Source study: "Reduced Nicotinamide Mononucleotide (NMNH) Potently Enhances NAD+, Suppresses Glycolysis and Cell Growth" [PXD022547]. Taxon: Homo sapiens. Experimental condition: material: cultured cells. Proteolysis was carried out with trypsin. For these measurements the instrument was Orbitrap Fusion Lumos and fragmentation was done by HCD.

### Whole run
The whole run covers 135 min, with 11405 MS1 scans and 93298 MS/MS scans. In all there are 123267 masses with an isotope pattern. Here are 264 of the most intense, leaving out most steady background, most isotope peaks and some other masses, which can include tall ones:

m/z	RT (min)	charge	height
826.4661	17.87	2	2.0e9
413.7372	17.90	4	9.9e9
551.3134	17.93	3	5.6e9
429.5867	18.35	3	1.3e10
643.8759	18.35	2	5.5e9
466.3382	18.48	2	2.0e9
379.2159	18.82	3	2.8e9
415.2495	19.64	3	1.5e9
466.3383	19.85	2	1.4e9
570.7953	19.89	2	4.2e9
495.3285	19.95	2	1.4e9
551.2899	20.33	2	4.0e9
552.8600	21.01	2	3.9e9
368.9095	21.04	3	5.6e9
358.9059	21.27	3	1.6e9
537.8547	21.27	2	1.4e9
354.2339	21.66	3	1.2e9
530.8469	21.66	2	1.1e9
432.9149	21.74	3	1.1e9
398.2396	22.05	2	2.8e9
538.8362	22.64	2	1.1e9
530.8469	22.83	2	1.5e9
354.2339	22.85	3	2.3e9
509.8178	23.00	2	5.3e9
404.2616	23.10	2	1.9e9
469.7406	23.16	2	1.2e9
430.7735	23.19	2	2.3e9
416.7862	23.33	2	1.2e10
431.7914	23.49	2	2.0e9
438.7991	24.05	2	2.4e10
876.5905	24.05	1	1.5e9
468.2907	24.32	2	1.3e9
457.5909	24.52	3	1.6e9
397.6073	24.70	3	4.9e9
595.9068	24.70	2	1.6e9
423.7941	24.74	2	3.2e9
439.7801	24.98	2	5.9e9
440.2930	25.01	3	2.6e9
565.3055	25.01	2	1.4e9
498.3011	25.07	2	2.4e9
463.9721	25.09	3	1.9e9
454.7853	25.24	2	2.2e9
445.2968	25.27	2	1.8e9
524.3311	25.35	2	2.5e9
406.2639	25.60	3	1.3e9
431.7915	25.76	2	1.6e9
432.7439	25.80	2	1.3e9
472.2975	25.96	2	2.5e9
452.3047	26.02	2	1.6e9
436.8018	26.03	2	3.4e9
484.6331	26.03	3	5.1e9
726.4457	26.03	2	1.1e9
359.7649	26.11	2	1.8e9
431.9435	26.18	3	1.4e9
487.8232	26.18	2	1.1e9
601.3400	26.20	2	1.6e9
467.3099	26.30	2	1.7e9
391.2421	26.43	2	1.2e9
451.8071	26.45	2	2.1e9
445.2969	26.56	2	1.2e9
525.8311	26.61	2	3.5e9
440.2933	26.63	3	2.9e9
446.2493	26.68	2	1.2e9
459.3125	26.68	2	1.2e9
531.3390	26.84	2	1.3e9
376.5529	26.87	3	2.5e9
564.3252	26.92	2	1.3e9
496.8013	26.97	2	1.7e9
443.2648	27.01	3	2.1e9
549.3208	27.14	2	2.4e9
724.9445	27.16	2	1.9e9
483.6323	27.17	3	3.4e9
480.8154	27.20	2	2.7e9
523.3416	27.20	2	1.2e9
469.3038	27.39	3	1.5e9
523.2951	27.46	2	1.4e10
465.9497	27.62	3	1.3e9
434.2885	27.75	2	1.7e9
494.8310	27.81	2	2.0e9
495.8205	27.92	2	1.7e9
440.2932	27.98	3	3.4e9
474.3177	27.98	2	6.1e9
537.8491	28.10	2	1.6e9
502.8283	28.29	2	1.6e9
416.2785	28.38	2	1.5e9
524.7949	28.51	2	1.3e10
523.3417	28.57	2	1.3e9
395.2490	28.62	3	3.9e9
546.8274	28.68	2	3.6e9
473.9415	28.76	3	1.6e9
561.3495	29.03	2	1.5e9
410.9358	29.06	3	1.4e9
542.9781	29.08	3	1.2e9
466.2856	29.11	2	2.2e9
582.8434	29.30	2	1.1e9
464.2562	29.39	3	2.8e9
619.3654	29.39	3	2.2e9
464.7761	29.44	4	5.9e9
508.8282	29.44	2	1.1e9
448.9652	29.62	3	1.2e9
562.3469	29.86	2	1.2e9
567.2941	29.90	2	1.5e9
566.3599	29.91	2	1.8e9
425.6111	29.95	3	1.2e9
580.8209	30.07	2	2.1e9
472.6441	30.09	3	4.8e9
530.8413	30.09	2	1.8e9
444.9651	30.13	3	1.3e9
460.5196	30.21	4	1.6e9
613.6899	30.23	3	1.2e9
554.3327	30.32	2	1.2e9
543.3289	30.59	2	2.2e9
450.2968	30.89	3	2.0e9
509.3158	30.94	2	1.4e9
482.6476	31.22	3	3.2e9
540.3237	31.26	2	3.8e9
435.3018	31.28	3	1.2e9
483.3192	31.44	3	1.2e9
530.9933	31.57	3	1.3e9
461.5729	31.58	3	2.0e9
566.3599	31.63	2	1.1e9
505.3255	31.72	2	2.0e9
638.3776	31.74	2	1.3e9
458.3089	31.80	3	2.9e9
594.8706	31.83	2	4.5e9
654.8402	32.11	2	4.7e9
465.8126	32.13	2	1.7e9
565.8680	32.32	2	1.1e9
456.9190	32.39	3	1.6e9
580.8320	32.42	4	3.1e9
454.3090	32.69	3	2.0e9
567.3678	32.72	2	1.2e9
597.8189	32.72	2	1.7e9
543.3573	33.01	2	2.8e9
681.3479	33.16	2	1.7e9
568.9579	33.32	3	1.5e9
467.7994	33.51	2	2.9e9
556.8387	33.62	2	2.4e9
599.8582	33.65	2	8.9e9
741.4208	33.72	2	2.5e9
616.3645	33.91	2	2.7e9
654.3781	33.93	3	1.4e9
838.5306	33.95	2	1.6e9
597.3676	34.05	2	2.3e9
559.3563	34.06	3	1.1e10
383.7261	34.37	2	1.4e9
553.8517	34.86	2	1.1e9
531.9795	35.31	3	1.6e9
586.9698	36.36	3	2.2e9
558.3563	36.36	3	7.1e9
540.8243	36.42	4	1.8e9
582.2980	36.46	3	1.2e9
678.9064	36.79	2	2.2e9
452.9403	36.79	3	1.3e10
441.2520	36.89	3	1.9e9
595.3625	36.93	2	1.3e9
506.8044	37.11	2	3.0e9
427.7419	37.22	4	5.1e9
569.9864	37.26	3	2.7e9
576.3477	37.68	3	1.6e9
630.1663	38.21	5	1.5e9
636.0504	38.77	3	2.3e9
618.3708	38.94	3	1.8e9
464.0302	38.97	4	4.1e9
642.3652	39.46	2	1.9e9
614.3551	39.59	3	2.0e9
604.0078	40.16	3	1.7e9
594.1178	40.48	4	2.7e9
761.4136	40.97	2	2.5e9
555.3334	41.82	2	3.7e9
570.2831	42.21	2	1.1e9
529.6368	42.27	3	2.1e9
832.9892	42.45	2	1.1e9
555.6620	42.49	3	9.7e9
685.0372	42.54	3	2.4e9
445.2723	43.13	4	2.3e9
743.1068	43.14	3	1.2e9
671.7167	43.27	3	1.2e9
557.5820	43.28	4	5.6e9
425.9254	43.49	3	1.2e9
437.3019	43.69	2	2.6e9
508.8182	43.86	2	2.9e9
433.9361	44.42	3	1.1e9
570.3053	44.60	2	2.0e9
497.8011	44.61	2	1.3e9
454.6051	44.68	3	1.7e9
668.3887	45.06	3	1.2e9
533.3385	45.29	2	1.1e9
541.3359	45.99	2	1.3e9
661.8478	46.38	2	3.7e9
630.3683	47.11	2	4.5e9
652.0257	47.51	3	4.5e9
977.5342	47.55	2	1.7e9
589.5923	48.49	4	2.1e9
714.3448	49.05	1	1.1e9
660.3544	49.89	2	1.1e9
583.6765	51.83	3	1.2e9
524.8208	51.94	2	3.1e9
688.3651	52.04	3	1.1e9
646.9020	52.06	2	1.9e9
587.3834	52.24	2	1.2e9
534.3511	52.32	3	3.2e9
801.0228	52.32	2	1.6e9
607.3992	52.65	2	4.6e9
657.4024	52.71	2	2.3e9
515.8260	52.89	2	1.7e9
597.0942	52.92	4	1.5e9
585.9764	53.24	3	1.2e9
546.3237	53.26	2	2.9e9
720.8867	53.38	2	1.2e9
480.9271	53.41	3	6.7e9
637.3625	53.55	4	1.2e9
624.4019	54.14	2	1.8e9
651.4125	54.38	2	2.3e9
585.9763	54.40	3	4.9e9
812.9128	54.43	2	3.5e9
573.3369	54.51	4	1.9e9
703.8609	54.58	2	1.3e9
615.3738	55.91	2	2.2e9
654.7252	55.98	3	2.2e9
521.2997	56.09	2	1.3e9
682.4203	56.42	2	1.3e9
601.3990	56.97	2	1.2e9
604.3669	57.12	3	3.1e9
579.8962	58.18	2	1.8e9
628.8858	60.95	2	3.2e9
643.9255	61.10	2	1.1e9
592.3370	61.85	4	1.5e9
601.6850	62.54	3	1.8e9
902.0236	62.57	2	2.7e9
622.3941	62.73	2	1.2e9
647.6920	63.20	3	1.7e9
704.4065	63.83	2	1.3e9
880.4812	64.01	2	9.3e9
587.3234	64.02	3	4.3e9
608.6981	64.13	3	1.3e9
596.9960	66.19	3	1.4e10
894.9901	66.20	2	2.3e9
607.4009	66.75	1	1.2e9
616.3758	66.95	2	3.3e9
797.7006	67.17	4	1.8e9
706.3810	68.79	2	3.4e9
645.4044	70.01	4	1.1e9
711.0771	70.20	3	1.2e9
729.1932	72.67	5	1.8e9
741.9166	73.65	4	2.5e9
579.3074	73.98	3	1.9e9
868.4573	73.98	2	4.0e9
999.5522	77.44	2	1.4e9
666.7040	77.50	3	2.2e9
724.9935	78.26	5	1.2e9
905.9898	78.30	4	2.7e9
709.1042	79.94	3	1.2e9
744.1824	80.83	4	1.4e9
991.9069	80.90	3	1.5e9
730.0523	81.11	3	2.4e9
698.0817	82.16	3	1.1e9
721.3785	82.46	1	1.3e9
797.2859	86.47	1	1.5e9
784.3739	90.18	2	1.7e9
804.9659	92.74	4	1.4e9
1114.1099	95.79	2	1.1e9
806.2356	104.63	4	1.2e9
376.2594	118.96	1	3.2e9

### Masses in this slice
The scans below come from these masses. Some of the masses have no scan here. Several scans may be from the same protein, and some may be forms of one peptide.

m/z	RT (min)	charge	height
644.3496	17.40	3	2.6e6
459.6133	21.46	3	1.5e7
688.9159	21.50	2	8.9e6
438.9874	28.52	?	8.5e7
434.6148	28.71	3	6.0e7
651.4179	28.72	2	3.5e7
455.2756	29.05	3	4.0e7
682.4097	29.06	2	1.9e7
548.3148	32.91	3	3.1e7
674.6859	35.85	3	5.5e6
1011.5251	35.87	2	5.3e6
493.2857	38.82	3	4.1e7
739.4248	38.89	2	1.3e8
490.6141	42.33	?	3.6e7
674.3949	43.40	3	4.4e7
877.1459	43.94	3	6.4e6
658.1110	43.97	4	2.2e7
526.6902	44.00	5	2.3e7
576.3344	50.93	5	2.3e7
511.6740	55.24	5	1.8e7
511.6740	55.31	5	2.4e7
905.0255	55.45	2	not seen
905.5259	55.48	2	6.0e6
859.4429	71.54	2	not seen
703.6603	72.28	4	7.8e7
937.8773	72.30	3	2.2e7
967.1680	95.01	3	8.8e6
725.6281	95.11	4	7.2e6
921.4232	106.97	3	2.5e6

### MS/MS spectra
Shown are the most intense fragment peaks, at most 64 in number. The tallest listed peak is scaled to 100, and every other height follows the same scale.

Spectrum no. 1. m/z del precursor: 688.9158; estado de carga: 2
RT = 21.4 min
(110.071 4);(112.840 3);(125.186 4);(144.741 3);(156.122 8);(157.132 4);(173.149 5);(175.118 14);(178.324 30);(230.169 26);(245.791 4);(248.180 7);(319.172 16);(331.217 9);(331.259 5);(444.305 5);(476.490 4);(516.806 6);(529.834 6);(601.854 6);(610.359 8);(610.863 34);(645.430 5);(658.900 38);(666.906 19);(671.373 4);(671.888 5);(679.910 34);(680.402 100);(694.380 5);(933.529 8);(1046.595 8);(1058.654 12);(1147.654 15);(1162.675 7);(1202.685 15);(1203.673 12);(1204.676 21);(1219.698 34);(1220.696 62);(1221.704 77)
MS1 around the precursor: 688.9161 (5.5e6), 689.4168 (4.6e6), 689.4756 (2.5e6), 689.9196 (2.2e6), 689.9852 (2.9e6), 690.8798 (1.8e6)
What each peak is: 175.118 -> y_1, 230.169 -> cleaved tag, 319.172 -> y_3, 331.217 -> b_1, 444.305 -> b_2, 529.834 -> b_5^2, 601.854 -> b_7^2, 679.910 -> parent-18^2, 680.402 -> parent-17^2, 933.529 -> y_6, 1046.595 -> y_7, 1058.654 -> b_5
Plausible peptides:
#1 (tmt)-TIK(tmt)QESGR (85%)

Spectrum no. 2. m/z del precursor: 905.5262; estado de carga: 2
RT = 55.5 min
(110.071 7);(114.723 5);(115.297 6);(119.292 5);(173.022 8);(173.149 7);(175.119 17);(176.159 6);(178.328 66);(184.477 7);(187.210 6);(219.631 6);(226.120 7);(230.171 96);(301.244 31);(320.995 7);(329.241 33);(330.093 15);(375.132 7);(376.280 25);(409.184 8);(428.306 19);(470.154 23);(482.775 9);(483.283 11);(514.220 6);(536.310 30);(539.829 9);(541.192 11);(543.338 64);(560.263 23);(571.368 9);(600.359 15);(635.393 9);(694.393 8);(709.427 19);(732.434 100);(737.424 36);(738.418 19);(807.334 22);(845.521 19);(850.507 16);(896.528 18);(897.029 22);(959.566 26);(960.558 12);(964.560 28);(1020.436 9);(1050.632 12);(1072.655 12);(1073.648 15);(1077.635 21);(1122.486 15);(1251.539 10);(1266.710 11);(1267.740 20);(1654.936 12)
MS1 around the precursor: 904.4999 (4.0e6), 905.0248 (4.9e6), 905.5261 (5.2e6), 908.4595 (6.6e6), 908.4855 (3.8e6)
What each peak is: 110.071 -> imm(H), 230.171 -> cleaved tag, 301.244 -> a_1, 329.241 -> b_1, 376.280 -> y_1, 409.184 -> int. VDGH, 428.306 -> b_2, 482.775 -> b_7^2, 536.310 -> y_2, 543.338 -> b_3, 600.359 -> b_4, 709.427 -> a_5, 732.434 -> y_4, 737.424 -> b_5, 845.521 -> y_5, 850.507 -> b_6, 896.528 -> parent-17^2, 897.029 -> parent-17^2+i, 959.566 -> y_6, 964.560 -> b_7, 1072.655 -> y_7, 1077.635 -> b_8, 1266.710 -> y_9
Plausible peptides:
#1 (tmt)-VVDGHLNLPVC(cam)K(tmt) as its M+1 isotope (99%)

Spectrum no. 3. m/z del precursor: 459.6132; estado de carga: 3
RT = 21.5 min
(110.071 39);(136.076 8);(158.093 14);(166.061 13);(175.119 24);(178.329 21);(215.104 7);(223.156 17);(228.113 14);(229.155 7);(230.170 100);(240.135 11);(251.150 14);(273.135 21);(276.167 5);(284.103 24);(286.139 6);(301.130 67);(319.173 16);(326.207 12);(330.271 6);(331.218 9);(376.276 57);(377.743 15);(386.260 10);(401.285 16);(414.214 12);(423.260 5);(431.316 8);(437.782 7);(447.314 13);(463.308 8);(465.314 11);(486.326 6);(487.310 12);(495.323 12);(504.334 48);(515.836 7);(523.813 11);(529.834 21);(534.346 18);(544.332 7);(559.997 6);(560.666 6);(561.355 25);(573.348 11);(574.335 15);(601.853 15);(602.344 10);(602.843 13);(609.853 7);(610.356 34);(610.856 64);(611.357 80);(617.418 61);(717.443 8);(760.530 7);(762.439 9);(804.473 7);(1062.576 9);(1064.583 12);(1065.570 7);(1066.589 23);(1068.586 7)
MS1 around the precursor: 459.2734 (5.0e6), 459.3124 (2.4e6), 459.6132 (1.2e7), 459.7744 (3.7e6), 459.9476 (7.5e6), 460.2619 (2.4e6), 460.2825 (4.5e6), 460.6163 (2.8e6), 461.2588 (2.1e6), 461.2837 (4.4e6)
Same neutral mass as scan 1, in a different charge state and at about the same time. The peaks in common include that scan's b_1, b_5^2, b_7^2, y_1 and y_3.
What each peak is: 158.093 -> y_1-17, 175.119 -> y_1, 230.170 -> cleaved tag, 319.173 -> y_3, 331.218 -> b_1, 401.285 -> b_3^2, 465.314 -> b_4^2, 523.813 -> y_7^2, 529.834 -> b_5^2, 573.348 -> b_6^2, 601.853 -> b_7^2
Plausible peptides:
#1 (tmt)-TIK(tmt)QESGR (90%)

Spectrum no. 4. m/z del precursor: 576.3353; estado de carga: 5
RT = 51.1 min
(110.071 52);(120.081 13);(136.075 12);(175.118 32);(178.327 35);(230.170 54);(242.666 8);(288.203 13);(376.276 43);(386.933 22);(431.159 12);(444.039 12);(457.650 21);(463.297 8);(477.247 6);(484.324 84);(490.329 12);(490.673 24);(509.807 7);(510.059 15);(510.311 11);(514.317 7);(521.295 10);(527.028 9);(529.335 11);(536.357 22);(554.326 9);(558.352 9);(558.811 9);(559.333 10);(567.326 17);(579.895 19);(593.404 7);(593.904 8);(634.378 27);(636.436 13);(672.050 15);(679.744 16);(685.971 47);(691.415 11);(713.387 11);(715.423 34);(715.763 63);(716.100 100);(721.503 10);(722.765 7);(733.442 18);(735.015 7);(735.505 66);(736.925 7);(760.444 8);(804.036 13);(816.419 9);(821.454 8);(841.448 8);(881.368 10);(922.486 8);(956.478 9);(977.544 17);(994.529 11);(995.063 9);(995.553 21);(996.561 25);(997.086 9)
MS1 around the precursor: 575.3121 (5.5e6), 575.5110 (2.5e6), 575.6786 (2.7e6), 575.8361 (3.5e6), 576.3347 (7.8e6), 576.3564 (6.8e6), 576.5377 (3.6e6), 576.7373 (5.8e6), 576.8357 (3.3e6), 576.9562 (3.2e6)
What each peak is: 110.071 -> imm(H), 175.118 -> y_1, 230.170 -> cleaved tag, 242.666 -> y_4^2, 386.933 -> b_4^3, 431.159 -> int. PSMD, 457.650 -> b_6^3, 484.324 -> y_4, 490.673 -> b_7^3, 536.357 -> b_8^3, 579.895 -> b_4^2, 636.436 -> b_5^2, 679.744 -> b_12^3, 685.971 -> b_6^2, 735.505 -> b_7^2, 760.444 -> b_14^3, 804.036 -> b_8^2, 841.448 -> y_7, 956.478 -> y_8
Plausible peptides:
#1 (tmt)-K(tmt)K(tmt)VDLVVHPSMDQNDPLVR (99%)

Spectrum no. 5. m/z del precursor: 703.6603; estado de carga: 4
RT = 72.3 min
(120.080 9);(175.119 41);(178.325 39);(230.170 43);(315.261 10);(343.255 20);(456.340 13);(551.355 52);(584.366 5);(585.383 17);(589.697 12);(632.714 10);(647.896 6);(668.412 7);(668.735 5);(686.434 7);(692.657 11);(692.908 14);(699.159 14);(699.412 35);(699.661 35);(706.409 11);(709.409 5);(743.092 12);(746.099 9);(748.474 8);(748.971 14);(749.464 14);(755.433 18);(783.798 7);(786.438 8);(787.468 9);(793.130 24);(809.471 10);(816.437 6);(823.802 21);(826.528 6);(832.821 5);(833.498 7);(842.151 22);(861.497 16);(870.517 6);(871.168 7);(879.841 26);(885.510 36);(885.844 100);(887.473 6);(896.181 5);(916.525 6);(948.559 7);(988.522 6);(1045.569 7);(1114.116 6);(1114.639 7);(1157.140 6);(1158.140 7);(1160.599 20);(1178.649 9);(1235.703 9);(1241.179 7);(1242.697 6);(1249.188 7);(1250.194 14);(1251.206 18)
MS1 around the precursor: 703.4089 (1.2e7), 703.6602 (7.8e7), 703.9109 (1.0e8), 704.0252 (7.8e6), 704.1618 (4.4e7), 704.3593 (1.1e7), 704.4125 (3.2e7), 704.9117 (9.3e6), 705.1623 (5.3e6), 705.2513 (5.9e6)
What each peak is: 120.080 -> imm(F), 175.119 -> y_1, 230.170 -> cleaved tag, 315.261 -> a_1, 343.255 -> b_1, 456.340 -> b_2, 551.355 -> y_9^3, 585.383 -> b_3, 589.697 -> y_10^3, 632.714 -> y_11^3, 647.896 -> y_8^2, 668.412 -> b_4-18, 686.434 -> b_4, 699.159 -> parent-18^4, 699.412 -> parent-17^4, 699.661 -> parent-17^4+i, 706.409 -> b_12^3, 709.409 -> y_13^3, 743.092 -> y_14^3, 755.433 -> b_13^3, 787.468 -> b_5, 793.130 -> b_14^3, 809.471 -> y_6, 823.802 -> y_16^3, 826.528 -> y_9^2, 842.151 -> b_15^3, 879.841 -> b_16^3, 916.525 -> b_6, 948.559 -> y_11^2, 1045.569 -> b_7, 1114.116 -> y_14^2, 1160.599 -> b_8, 1178.649 -> y_15^2
Plausible peptides:
#1 (tmt)-LLETTEEDK(tmt)QK(tmt)NFLFLR (99%)

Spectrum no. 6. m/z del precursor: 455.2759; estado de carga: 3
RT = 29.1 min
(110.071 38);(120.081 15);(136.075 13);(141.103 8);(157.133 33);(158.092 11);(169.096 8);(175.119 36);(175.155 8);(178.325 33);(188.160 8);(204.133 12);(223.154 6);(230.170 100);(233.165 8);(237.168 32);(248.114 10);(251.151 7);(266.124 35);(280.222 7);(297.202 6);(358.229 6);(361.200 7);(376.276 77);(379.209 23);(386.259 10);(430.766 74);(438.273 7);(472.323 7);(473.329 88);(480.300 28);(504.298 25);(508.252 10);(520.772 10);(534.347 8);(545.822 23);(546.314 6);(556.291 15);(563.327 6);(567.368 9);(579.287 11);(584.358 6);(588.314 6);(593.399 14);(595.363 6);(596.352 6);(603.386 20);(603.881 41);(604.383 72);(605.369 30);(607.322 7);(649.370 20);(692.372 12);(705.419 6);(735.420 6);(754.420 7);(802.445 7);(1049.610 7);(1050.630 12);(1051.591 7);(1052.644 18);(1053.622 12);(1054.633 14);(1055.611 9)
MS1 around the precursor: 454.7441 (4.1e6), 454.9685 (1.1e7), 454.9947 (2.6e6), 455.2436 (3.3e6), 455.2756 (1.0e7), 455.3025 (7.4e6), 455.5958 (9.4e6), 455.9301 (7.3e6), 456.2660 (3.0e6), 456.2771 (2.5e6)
What each peak is: 158.092 -> y_1-17, 175.119 -> y_1, 230.170 -> cleaved tag, 430.766 -> b_4^2, 480.300 -> b_5^2, 504.298 -> y_4, 545.822 -> b_6^2
Plausible peptides:
#1 (tmt)-K(tmt)GTDVMVR (95%)

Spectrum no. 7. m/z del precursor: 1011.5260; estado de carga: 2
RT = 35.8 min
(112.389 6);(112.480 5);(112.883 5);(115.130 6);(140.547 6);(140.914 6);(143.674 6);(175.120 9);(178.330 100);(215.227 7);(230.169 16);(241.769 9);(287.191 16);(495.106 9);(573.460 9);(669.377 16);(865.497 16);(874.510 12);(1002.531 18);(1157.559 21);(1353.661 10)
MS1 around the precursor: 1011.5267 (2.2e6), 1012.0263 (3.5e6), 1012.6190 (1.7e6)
What each peak is: 175.120 -> y_1, 230.169 -> cleaved tag, 287.191 -> b_1, 669.377 -> b_5, 865.497 -> b_7, 1002.531 -> parent-18^2, 1157.559 -> y_10, 1353.661 -> y_12
Plausible peptides:
#1 (tmt)-GPPSTPVPTQTQNPESR (90%)

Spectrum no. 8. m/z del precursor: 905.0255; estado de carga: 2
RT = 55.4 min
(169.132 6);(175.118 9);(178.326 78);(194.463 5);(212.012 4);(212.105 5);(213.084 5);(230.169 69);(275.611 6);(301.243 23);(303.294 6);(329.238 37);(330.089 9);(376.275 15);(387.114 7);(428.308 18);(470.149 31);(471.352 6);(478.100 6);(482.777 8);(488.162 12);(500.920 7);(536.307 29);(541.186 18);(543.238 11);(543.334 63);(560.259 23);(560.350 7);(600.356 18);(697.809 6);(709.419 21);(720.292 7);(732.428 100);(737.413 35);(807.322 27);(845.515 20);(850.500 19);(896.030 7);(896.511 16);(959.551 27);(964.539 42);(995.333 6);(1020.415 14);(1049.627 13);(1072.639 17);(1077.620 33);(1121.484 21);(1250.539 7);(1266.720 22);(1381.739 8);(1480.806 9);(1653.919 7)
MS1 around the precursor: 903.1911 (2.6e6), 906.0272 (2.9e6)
What each peak is: 230.169 -> cleaved tag, 301.243 -> a_1, 329.238 -> b_1, 376.275 -> y_1, 428.308 -> b_2, 482.777 -> b_7^2, 536.307 -> y_2, 543.334 -> b_3, 600.356 -> b_4, 709.419 -> a_5, 732.428 -> y_4, 737.413 -> b_5, 845.515 -> y_5, 850.500 -> b_6, 896.030 -> parent-18^2, 896.511 -> parent-17^2, 959.551 -> y_6, 964.539 -> b_7, 1049.627 -> a_8, 1072.639 -> y_7, 1077.620 -> b_8, 1266.720 -> y_9, 1381.739 -> y_10, 1480.806 -> y_11
Plausible peptides:
#1 (tmt)-VVDGHLNLPVC(cam)K(tmt) (99%)

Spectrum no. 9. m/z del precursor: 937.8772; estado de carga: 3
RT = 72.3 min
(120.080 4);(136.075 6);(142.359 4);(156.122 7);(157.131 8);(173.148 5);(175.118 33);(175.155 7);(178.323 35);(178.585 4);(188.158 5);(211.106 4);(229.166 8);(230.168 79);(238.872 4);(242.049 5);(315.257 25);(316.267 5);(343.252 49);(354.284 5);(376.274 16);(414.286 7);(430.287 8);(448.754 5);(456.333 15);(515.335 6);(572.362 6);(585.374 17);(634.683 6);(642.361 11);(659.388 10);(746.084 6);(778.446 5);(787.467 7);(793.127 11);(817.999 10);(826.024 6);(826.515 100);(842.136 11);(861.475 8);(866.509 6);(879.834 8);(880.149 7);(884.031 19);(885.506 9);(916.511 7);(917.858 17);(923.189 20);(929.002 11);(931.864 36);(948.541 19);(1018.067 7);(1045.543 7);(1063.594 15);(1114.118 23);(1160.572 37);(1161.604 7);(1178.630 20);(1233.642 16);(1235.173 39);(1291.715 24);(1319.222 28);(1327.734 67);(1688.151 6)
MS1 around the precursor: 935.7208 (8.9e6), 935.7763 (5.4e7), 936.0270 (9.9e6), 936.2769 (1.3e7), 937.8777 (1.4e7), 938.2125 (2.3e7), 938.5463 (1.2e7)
Same neutral mass as scan 5, in a different charge state and at about the same time. Shared peaks include scan 5's b_3, b_5, b_6, y_1, y_9^2, y_11^2, y_14^2 and y_15^2.
What each peak is: 120.080 -> imm(F), 175.118 -> y_1, 230.168 -> cleaved tag, 315.257 -> a_1, 343.252 -> b_1, 456.333 -> b_2, 585.374 -> b_3, 787.467 -> b_5, 817.999 -> y_9-17^2, 826.515 -> y_9^2, 884.031 -> y_10^2, 916.511 -> b_6, 931.864 -> parent-18^3, 948.541 -> y_11^2, 1045.543 -> b_7, 1063.594 -> y_13^2, 1114.118 -> y_14^2, 1160.572 -> b_8, 1178.630 -> y_15^2, 1235.173 -> y_16^2, 1319.222 -> b_16^2
Plausible peptides:
#1 (tmt)-LLETTEEDK(tmt)QK(tmt)NFLFLR (99%)

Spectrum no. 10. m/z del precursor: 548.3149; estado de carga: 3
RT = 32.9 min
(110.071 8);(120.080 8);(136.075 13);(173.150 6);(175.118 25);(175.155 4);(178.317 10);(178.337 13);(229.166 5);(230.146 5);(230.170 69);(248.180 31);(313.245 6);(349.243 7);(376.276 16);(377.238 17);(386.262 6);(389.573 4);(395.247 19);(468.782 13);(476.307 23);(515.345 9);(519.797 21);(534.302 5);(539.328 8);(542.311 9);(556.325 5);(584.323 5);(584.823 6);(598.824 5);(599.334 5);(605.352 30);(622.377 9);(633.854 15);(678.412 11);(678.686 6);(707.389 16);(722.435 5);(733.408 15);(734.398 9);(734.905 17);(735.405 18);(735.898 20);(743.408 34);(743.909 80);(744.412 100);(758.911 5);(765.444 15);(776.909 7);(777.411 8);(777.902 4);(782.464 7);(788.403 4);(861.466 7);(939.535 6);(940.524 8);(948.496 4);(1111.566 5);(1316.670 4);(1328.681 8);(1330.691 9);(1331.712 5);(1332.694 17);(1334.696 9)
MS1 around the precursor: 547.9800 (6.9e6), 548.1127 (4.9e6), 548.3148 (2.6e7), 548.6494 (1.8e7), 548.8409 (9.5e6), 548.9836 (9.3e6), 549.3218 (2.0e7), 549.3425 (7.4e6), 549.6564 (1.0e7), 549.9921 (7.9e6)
What each peak is: 120.080 -> imm(F), 136.075 -> imm(Y), 175.118 -> y_1, 230.170 -> cleaved tag, 349.243 -> a_1, 377.238 -> b_1, 476.307 -> b_2, 515.345 -> y_2-17, 519.797 -> y_6^2, 542.311 -> parent-18^3, 584.323 -> y_7^2, 584.823 -> y_7^2+i, 605.352 -> b_3, 633.854 -> y_8^2, 678.412 -> y_3-17, 733.408 -> b_4, 734.905 -> b_8^2, 735.405 -> b_8^2+i, 765.444 -> y_4-17, 782.464 -> y_4, 861.466 -> b_5, 948.496 -> b_6, 1111.566 -> b_7
Plausible peptides:
#1 (tmt)-FVEQQSYK(tmt)R (99%)

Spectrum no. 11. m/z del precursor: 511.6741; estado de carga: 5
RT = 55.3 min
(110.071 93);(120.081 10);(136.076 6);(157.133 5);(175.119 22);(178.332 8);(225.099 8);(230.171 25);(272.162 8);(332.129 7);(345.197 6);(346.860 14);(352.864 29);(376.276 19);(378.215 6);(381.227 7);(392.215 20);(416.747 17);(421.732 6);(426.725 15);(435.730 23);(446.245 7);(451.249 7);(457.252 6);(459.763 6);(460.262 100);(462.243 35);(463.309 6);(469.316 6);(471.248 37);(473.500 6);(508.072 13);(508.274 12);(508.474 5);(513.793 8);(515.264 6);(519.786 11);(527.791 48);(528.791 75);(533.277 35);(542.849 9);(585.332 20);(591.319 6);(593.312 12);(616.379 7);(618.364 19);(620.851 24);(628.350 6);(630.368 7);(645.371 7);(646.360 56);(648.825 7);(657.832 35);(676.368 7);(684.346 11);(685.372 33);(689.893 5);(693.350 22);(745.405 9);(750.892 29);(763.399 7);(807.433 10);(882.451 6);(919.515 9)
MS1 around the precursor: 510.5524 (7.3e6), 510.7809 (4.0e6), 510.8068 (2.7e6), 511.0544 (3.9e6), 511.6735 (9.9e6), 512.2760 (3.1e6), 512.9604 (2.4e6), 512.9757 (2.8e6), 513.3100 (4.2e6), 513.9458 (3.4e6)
What each peak is: 110.071 -> imm(H), 175.119 -> y_1, 225.099 -> int. HS, 230.171 -> cleaved tag, 272.162 -> int. SAL, 332.129 -> int. MEA, 345.197 -> b_1, 352.864 -> y_8^3, 381.227 -> y_5^2, 392.215 -> b_5^2, 416.747 -> y_6^2, 426.725 -> b_6-18^2, 435.730 -> b_6^2, 446.245 -> b_2, 457.252 -> y_11^3, 460.262 -> y_7^2, 462.243 -> b_7-18^2, 471.248 -> b_7^2, 508.072 -> parent-18^5, 508.274 -> parent-17^5, 508.474 -> parent-17^5+i, 515.264 -> b_3-18, 519.786 -> y_8-18^2, 527.791 -> b_8^2, 528.791 -> y_8^2, 533.277 -> b_3, 585.332 -> y_9^2, 591.319 -> y_15^3, 593.312 -> b_9^2, 618.364 -> a_4, 620.851 -> y_10^2, 628.350 -> b_4-18, 646.360 -> b_4, 648.825 -> b_10-18^2, 657.832 -> b_10^2, 676.368 -> y_11-18^2, 684.346 -> b_11-18^2, 685.372 -> y_11^2, 693.350 -> b_11^2, 750.892 -> y_12^2, 807.433 -> y_13^2, 919.515 -> y_7
Plausible peptides:
#1 (tmt)-DTSLHSALMEAIHSAGGK(tmt)DR (99%)

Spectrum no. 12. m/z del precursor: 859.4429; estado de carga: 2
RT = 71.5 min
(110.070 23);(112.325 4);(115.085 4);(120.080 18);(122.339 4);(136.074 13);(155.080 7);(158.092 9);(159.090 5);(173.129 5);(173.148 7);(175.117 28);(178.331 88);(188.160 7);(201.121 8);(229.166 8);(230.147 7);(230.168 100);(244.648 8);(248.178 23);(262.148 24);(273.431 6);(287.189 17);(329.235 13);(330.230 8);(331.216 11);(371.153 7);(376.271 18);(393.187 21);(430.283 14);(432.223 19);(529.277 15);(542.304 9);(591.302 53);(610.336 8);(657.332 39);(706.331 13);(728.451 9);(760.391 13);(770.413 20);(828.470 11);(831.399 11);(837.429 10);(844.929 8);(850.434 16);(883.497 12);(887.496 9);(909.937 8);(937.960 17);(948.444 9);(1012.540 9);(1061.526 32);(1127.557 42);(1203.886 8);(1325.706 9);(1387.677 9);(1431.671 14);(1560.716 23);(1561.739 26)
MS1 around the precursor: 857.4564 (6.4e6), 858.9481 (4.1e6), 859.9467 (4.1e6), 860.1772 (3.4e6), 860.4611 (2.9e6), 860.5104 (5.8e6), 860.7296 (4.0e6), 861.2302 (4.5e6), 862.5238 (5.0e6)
What each peak is: 158.092 -> y_1-17, 175.117 -> y_1, 230.168 -> cleaved tag, 262.148 -> y_2, 287.189 -> b_1, 371.153 -> int. PSAD, 542.304 -> b_4, 591.302 -> y_5, 657.332 -> b_5, 706.331 -> y_6, 770.413 -> b_6, 850.434 -> parent-18^2, 883.497 -> b_7, 948.444 -> y_8, 1012.540 -> b_8, 1061.526 -> y_9, 1127.557 -> b_9, 1431.671 -> y_13
Plausible peptides:
#1 (tmt)-GPSADLLEDLSESR (99%)

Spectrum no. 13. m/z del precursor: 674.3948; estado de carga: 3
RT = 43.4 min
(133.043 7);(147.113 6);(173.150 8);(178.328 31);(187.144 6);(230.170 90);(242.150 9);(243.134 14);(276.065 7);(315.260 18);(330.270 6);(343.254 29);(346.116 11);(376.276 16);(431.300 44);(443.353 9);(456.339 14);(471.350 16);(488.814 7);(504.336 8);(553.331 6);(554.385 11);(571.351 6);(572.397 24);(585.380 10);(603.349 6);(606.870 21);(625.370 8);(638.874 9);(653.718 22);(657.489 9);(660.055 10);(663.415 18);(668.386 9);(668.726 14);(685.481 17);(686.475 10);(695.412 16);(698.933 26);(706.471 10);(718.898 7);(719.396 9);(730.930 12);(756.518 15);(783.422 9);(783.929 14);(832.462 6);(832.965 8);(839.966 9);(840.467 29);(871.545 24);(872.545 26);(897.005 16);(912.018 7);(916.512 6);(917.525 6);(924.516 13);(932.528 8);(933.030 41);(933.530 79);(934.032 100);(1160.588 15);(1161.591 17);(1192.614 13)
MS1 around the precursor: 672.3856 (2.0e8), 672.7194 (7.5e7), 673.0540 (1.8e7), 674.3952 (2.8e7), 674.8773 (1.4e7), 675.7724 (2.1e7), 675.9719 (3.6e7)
Compared with scan 9, the neutral mass is about 790.45 Da lighter. Shared peaks include that scan's b_1, b_2, b_3, b_6 and b_8. Shifted by that mass, divided by the ion's charge: that scan's y_9^2 to 431.300 (y_3^2 here), y_10^2 to 488.814 (y_4^2 here), y_11^2 to 553.331 (y_5^2 here), y_13^2 to 668.386 (y_7^2 here), y_14^2 to 718.898 (y_8^2 here).
What each peak is: 230.170 -> cleaved tag, 315.260 -> a_1, 343.254 -> b_1, 376.276 -> y_1, 431.300 -> y_3^2, 456.339 -> b_2, 488.814 -> y_4^2, 504.336 -> y_2, 553.331 -> y_5^2, 585.380 -> b_3, 668.386 -> y_7^2, 668.726 -> parent-17^3, 718.898 -> y_8^2, 719.396 -> y_8^2+i, 783.422 -> y_9^2, 783.929 -> y_9^2+i, 839.966 -> y_10^2, 916.512 -> b_6, 1160.588 -> b_8, 1161.591 -> b_8+i
Plausible peptides:
#1 (tmt)-LLETTEEDK(tmt)QK(tmt) (99%)

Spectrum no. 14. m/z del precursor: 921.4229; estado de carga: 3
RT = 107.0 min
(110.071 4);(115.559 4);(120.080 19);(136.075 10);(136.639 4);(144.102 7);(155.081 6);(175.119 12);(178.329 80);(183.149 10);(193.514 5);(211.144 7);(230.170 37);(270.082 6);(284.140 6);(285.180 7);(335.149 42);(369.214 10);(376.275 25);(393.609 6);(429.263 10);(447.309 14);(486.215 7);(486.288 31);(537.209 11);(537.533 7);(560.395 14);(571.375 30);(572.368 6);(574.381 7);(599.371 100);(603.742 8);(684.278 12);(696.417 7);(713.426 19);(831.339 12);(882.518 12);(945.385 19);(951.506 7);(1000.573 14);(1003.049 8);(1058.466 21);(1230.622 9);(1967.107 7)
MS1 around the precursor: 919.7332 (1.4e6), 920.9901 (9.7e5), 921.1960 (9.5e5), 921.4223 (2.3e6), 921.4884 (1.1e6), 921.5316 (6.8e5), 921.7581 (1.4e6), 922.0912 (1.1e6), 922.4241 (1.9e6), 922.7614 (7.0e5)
What each peak is: 120.080 -> imm(F), 175.119 -> y_1, 183.149 -> int. LP-28, 211.144 -> int. LP, 230.170 -> cleaved tag, 284.140 -> int. PW, 335.149 -> y_2, 429.263 -> b_2, 486.288 -> b_3, 537.209 -> y_4, 571.375 -> a_4, 599.371 -> b_4, 684.278 -> y_5, 696.417 -> b_5, 831.339 -> y_6, 882.518 -> b_6, 945.385 -> y_7, 1058.466 -> y_8, 1230.622 -> b_9
Plausible peptides:
#1 (tmt)-AQGLPWSC(cam)TMEDVLNFFSDC(cam)R (99%)

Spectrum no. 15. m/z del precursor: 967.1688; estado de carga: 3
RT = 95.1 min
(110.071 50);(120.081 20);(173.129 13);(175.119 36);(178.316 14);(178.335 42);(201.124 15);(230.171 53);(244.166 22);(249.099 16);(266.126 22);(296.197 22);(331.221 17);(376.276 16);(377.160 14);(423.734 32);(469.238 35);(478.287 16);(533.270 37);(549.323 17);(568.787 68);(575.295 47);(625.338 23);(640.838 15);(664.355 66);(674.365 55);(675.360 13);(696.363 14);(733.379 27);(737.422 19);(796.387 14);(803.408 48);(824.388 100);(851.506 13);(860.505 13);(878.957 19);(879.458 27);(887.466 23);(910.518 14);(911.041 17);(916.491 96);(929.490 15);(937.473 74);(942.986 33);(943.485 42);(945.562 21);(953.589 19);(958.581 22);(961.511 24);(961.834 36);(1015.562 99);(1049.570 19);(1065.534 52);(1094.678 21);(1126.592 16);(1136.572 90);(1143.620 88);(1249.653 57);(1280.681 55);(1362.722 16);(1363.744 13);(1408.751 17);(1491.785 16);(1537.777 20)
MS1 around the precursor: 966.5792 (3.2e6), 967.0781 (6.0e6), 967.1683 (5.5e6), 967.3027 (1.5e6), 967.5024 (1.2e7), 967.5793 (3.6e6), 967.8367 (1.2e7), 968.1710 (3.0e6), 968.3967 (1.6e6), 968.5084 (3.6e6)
What each peak is: 110.071 -> imm(H), 120.081 -> imm(F), 175.119 -> y_1, 230.171 -> cleaved tag, 266.126 -> int. QH, 331.221 -> b_1, 478.287 -> b_2, 549.323 -> b_3, 575.295 -> y_6, 640.838 -> y_12^2, 664.355 -> b_4, 674.365 -> y_7, 696.363 -> y_13-17^2, 796.387 -> a_5, 803.408 -> y_8, 824.388 -> b_5, 878.957 -> b_13^2, 879.458 -> b_13^2+i, 916.491 -> y_9, 937.473 -> b_6, 942.986 -> b_14^2, 943.485 -> b_14^2+i, 1015.562 -> y_10, 1065.534 -> b_7, 1126.592 -> y_11-17, 1136.572 -> b_8, 1143.620 -> y_11, 1249.653 -> b_9, 1280.681 -> y_12, 1408.751 -> y_13, 1491.785 -> b_11, 1537.777 -> y_14
Plausible peptides:
#1 (tmt)-TFADC(cam)IQALLEQHQVLEVGGNTAR (99%)

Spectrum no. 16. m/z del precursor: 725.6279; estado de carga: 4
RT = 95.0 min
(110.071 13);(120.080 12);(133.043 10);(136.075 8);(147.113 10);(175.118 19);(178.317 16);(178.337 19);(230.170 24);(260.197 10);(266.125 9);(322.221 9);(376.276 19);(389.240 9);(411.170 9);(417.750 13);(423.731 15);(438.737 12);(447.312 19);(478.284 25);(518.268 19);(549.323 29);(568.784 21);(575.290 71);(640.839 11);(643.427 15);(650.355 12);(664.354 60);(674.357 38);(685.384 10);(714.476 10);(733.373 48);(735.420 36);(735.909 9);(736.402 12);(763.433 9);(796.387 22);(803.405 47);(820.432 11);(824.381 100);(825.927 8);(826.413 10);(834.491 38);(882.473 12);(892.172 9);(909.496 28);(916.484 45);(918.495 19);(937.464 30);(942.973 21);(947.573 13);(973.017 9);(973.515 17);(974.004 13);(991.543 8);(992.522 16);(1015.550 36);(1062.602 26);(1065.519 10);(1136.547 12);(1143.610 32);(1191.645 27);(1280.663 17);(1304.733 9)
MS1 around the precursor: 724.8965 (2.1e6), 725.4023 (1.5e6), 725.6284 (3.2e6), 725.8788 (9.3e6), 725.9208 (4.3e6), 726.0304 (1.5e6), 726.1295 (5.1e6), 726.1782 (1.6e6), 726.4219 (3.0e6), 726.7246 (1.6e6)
Same neutral mass as scan 15, at another charge and at about the same time. Shared peaks include scan 15's y_6, y_7, y_8, y_9, y_10, y_11, y_12 and y_12^2.
What each peak is: 110.071 -> imm(H), 120.080 -> imm(F), 133.043 -> imm(C(cam)), 175.118 -> y_1, 230.170 -> cleaved tag, 266.125 -> int. QH, 478.284 -> b_2, 518.268 -> y_5, 549.323 -> b_3, 575.290 -> y_6, 640.839 -> y_12^2, 664.354 -> b_4, 674.357 -> y_7, 796.387 -> a_5, 803.405 -> y_8, 824.381 -> b_5, 825.927 -> y_15^2, 882.473 -> y_16^2, 916.484 -> y_9, 937.464 -> b_6, 942.973 -> b_14^2, 973.017 -> y_18-18^2, 973.515 -> y_18-17^2, 992.522 -> b_15^2, 1015.550 -> y_10, 1065.519 -> b_7, 1136.547 -> b_8, 1143.610 -> y_11, 1280.663 -> y_12
Plausible peptides:
#1 (tmt)-TFADC(cam)IQALLEQHQVLEVGGNTAR (99%)

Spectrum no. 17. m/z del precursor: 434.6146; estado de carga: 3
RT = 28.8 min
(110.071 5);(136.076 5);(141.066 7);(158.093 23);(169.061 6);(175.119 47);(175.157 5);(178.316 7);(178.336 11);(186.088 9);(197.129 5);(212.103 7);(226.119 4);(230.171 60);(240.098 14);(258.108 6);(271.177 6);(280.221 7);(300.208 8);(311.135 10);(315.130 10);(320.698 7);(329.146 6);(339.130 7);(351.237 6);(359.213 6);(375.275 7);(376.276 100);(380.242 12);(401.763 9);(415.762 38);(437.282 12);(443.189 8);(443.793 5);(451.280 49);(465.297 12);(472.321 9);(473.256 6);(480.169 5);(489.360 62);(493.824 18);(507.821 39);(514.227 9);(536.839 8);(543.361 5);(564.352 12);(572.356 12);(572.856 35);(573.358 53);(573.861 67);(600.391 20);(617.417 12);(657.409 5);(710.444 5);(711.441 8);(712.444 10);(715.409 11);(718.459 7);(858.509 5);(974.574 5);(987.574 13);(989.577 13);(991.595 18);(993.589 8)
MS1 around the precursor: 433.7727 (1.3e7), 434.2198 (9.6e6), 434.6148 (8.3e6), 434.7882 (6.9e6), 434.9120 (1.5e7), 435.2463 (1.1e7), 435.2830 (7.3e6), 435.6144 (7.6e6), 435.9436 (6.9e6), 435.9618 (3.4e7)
What each peak is: 158.093 -> y_1-17, 175.119 -> y_1, 230.171 -> cleaved tag, 271.177 -> y_2-17, 315.130 -> int. NEA, 351.237 -> b_2^2, 415.762 -> b_3^2, 451.280 -> b_4^2, 472.321 -> y_4, 507.821 -> b_5^2, 564.352 -> b_6^2, 715.409 -> y_6
Plausible peptides:
#1 (tmt)-K(tmt)NEALIR (95%)

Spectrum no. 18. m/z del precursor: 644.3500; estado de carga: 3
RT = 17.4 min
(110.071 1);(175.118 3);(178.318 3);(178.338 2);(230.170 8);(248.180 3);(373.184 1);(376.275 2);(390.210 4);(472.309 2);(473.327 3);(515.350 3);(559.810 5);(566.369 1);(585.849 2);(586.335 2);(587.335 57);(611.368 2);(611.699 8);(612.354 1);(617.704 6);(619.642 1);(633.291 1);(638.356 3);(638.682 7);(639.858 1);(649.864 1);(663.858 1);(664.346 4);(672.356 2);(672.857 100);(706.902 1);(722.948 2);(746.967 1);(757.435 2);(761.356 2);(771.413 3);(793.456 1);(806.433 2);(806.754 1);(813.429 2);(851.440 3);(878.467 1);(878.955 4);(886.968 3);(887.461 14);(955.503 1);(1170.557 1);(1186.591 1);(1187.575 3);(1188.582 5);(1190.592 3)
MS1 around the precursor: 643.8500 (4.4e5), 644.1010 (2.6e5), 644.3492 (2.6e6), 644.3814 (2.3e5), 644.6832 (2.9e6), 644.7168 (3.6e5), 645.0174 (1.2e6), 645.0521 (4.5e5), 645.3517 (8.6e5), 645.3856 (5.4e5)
What each peak is: 175.118 -> y_1, 230.170 -> cleaved tag, 373.184 -> y_3-17, 390.210 -> y_3, 472.309 -> b_2, 559.810 -> y_7^2, 585.849 -> b_6^2, 587.335 -> b_3, 633.291 -> y_5, 638.682 -> parent-17^3, 663.858 -> y_9-18^2, 664.346 -> y_9-17^2, 672.857 -> y_9^2, 706.902 -> b_8^2, 761.356 -> y_6, 771.413 -> b_9^2, 813.429 -> b_5, 878.955 -> b_11^2, 955.503 -> int. PEK(tmt)QNE
Plausible peptides:
#1 K(tmt)NDPEK(tmt)QNENTR (90%)

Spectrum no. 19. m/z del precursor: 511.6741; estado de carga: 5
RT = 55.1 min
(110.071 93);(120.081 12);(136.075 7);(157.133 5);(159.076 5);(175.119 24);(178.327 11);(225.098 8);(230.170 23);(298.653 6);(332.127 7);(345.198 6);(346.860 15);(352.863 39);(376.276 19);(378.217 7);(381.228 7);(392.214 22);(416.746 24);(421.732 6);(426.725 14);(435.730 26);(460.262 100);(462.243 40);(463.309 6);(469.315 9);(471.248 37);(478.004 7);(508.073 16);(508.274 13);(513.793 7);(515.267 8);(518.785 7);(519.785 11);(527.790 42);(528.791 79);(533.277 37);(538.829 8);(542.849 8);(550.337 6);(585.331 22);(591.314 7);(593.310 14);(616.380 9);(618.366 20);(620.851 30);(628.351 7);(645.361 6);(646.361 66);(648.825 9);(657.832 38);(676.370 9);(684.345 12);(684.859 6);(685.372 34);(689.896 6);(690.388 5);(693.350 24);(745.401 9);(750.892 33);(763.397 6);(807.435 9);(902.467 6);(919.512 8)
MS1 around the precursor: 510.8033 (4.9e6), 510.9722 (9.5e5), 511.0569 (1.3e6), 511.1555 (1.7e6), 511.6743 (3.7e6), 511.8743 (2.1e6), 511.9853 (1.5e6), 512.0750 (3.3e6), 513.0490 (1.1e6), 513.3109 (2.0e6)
Same precursor as scan 11 and at about the same time. The peaks in common include scan 11's y_8^2, y_8^3, y_9^2, y_10^2, y_11^2, y_12^2, y_13^2 and y_15^3.
What each peak is: 110.071 -> imm(H), 159.076 -> int. SA, 175.119 -> y_1, 225.098 -> int. HS, 230.170 -> cleaved tag, 332.127 -> int. MEA, 345.198 -> b_1, 352.863 -> y_8^3, 381.228 -> y_5^2, 392.214 -> b_5^2, 416.746 -> y_6^2, 426.725 -> b_6-18^2, 435.730 -> b_6^2, 460.262 -> y_7^2, 462.243 -> b_7-18^2, 471.248 -> b_7^2, 508.073 -> parent-18^5, 508.274 -> parent-17^5, 515.267 -> b_3-18, 518.785 -> b_8-18^2, 519.785 -> y_8-18^2, 527.790 -> b_8^2, 528.791 -> y_8^2, 533.277 -> b_3, 585.331 -> y_9^2, 591.314 -> y_15^3, 593.310 -> b_9^2, 618.366 -> a_4, 620.851 -> y_10^2, 628.351 -> b_4-18, 646.361 -> b_4, 648.825 -> b_10-18^2, 657.832 -> b_10^2, 676.370 -> y_11-18^2, 684.345 -> b_11-18^2, 685.372 -> y_11^2, 693.350 -> b_11^2, 750.892 -> y_12^2, 807.435 -> y_13^2, 919.512 -> y_7
Plausible peptides:
#1 (tmt)-DTSLHSALMEAIHSAGGK(tmt)DR (99%)

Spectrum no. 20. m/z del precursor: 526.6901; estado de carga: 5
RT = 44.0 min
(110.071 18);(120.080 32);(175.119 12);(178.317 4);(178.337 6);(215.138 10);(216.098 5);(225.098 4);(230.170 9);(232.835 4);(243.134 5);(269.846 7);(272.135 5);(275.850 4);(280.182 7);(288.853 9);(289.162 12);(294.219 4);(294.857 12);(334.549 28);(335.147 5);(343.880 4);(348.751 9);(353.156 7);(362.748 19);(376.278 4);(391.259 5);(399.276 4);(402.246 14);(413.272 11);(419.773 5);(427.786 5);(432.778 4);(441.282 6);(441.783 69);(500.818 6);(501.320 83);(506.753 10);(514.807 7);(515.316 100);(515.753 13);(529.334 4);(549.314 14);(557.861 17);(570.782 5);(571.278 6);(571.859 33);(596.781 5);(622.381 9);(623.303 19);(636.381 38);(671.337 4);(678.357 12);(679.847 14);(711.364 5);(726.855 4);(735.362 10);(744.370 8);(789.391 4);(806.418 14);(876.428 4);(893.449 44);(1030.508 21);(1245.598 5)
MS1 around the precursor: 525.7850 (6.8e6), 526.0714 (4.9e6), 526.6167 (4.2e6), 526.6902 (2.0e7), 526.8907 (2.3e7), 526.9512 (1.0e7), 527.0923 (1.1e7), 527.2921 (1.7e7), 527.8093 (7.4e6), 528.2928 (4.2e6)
What each peak is: 110.071 -> imm(H), 120.080 -> imm(F), 175.119 -> y_1, 215.138 -> int. LE-28, 216.098 -> int. SQ, 225.098 -> int. HS, 230.170 -> cleaved tag, 243.134 -> int. LE, 272.135 -> y_2-17, 275.850 -> b_3^3, 289.162 -> y_2, 294.219 -> b_1^2, 294.857 -> b_4^3, 335.147 -> int. SQH-18, 343.880 -> b_5^3, 353.156 -> int. SQH, 362.748 -> b_2^2, 402.246 -> y_3, 413.272 -> b_3^2, 432.778 -> b_4-18^2, 441.783 -> b_4^2, 506.753 -> y_8-18^2, 515.316 -> b_5^2, 515.753 -> y_8^2, 549.314 -> y_4, 570.782 -> y_9-18^2, 571.278 -> y_9-17^2, 571.859 -> b_6^2, 623.303 -> y_10^2, 636.381 -> b_7^2, 671.337 -> y_11-17^2, 678.357 -> y_5, 679.847 -> y_11^2, 735.362 -> y_12-18^2, 744.370 -> y_12^2, 789.391 -> y_6-17, 806.418 -> y_6, 876.428 -> y_7-17, 893.449 -> y_7, 1030.508 -> y_8, 1245.598 -> y_10
Plausible peptides:
#1 (tmt)-K(tmt)HTGFLEISQHSQEFINR (99%)

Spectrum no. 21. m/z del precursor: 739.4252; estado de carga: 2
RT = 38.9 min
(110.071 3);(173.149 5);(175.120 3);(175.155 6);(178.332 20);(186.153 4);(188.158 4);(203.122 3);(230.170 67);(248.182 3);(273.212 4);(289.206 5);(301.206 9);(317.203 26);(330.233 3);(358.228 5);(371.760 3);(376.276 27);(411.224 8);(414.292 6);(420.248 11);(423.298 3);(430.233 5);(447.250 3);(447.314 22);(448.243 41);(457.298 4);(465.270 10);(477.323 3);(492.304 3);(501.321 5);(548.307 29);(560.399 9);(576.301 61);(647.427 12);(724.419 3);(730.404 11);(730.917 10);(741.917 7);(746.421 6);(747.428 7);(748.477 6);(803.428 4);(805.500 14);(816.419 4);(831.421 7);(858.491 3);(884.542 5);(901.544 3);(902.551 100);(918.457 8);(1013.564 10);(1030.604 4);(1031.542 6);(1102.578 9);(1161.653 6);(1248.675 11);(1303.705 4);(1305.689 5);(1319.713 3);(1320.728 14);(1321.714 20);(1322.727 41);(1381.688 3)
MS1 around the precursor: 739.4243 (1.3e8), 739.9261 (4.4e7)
What each peak is: 230.170 -> cleaved tag, 289.206 -> a_1, 317.203 -> b_1, 376.276 -> y_1, 420.248 -> a_2, 430.233 -> b_2-18, 447.314 -> y_2, 448.243 -> b_2, 548.307 -> a_3, 560.399 -> y_3, 576.301 -> b_3, 647.427 -> y_4, 730.917 -> parent-17^2, 748.477 -> y_5, 803.428 -> a_6, 805.500 -> y_6, 831.421 -> b_6, 884.542 -> y_7-18, 902.551 -> y_7, 918.457 -> b_7, 1030.604 -> y_8, 1031.542 -> b_8, 1102.578 -> b_9, 1161.653 -> y_9
Plausible peptides:
#1 (tmt)-SMQPGTSLAK(tmt) (99%)

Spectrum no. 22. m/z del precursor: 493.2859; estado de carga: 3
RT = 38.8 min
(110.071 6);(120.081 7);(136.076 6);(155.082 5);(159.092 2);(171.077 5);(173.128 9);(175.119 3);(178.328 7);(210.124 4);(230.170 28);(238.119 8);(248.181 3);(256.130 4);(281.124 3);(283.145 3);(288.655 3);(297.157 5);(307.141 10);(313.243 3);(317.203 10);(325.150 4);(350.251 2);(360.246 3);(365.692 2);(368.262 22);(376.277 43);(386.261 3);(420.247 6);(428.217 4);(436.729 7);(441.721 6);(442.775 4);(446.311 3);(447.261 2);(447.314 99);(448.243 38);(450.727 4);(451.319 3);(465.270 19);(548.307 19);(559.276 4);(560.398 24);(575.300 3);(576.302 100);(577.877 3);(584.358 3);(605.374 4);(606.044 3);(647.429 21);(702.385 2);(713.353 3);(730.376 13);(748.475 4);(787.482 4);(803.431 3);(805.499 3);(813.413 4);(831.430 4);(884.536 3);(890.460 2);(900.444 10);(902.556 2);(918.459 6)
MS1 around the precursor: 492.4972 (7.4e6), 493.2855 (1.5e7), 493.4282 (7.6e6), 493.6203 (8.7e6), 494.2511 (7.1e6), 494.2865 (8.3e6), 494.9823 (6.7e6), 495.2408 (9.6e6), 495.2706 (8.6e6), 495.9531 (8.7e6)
The same neutral mass as scan 21, at another charge and at about the same time. Recurring here: that scan's b_7, y_1, y_2, y_3, y_4, y_5, y_6 and y_7.
What each peak is: 155.082 -> int. PG, 230.170 -> cleaved tag, 238.119 -> int. PGT-18, 256.130 -> int. PGT, 317.203 -> b_1, 376.277 -> y_1, 420.247 -> a_2, 442.775 -> y_7-18^2, 447.314 -> y_2, 448.243 -> b_2, 548.307 -> a_3, 559.276 -> b_3-17, 560.398 -> y_3, 576.302 -> b_3, 647.429 -> y_4, 702.385 -> a_5, 713.353 -> b_5-17, 730.376 -> b_5, 748.475 -> y_5, 787.482 -> y_6-18, 803.431 -> a_6, 805.499 -> y_6, 813.413 -> b_6-18, 831.430 -> b_6, 884.536 -> y_7-18, 890.460 -> a_7, 900.444 -> b_7-18, 902.556 -> y_7, 918.459 -> b_7
Plausible peptides:
#1 (tmt)-SMQPGTSLAK(tmt) (99%)

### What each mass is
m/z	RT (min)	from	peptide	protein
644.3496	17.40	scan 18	K(tmt)NDPEK(tmt)QNENTR	SCAF11
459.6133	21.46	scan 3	(tmt)-TIK(tmt)QESGR	GTF3C1
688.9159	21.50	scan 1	(tmt)-TIK(tmt)QESGR	GTF3C1
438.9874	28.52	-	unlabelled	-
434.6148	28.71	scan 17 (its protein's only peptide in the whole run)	(tmt)-K(tmt)NEALIR	CCDC9 (rests on one peptide)
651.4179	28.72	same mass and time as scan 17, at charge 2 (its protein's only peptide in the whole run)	(tmt)-K(tmt)NEALIR	CCDC9 (rests on one peptide)
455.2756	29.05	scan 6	(tmt)-K(tmt)GTDVMVR	GTF3C1
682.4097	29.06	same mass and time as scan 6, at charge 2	(tmt)-K(tmt)GTDVMVR	GTF3C1
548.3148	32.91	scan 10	(tmt)-FVEQQSYK(tmt)R	SCAF11
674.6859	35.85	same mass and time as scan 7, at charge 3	(tmt)-GPPSTPVPTQTQNPESR	COBL
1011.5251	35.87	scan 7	(tmt)-GPPSTPVPTQTQNPESR	COBL
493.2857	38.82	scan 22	(tmt)-SMQPGTSLAK(tmt)	TRMT10C
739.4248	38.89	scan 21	(tmt)-SMQPGTSLAK(tmt)	TRMT10C
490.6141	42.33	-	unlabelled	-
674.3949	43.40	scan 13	(tmt)-LLETTEEDK(tmt)QK(tmt)	TRMT10C
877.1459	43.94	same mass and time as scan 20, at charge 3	(tmt)-K(tmt)HTGFLEISQHSQEFINR	TRMT10C
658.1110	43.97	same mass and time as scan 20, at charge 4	(tmt)-K(tmt)HTGFLEISQHSQEFINR	TRMT10C
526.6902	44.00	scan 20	(tmt)-K(tmt)HTGFLEISQHSQEFINR	TRMT10C
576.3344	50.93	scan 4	(tmt)-K(tmt)K(tmt)VDLVVHPSMDQNDPLVR	GTF3C1
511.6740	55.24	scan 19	(tmt)-DTSLHSALMEAIHSAGGK(tmt)DR	COBL
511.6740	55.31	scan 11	(tmt)-DTSLHSALMEAIHSAGGK(tmt)DR	COBL
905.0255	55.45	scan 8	(tmt)-VVDGHLNLPVC(cam)K(tmt)	GTF3C1
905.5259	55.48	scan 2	(tmt)-VVDGHLNLPVC(cam)K(tmt) as its M+1 isotope	GTF3C1
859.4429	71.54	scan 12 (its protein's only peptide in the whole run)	(tmt)-GPSADLLEDLSESR	GATA6 (rests on one peptide)
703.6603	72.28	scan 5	(tmt)-LLETTEEDK(tmt)QK(tmt)NFLFLR	TRMT10C
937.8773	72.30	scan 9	(tmt)-LLETTEEDK(tmt)QK(tmt)NFLFLR	TRMT10C
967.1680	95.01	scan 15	(tmt)-TFADC(cam)IQALLEQHQVLEVGGNTAR	GTF3C1
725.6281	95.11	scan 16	(tmt)-TFADC(cam)IQALLEQHQVLEVGGNTAR	GTF3C1
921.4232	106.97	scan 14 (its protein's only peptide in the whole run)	(tmt)-AQGLPWSC(cam)TMEDVLNFFSDC(cam)R	GRSF1 (rests on one peptide)

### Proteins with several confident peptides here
- Scans 1, 2, 3, 4, 6, 8, 15 and 16: 5 peptides of General transcription factor 3C polypeptide 1 (GTF3C1, Q12789). These scans cover residues 324-331, 686-704, 831-838, 1779-1802 and 1989-2000 of its 2109 residues.
- Scans 5, 9, 13, 20, 21 and 22: 4 peptides of tRNA methyltransferase 10 homolog C (TRMT10C, Q7L0Y3). These scans cover residues 165-181, 316-325 and 380-397 of its 403 residues.
- Scans 7, 11 and 19: 2 peptides of Protein cordon-bleu (COBL, O75128). These scans cover residues 790-806 and 1106-1125 of its 1261 residues.
- Scans 10 and 18: 2 peptides of Protein SCAF11 (SCAF11, Q99590). These scans cover residues 986-997 and 1117-1125 of its 1463 residues.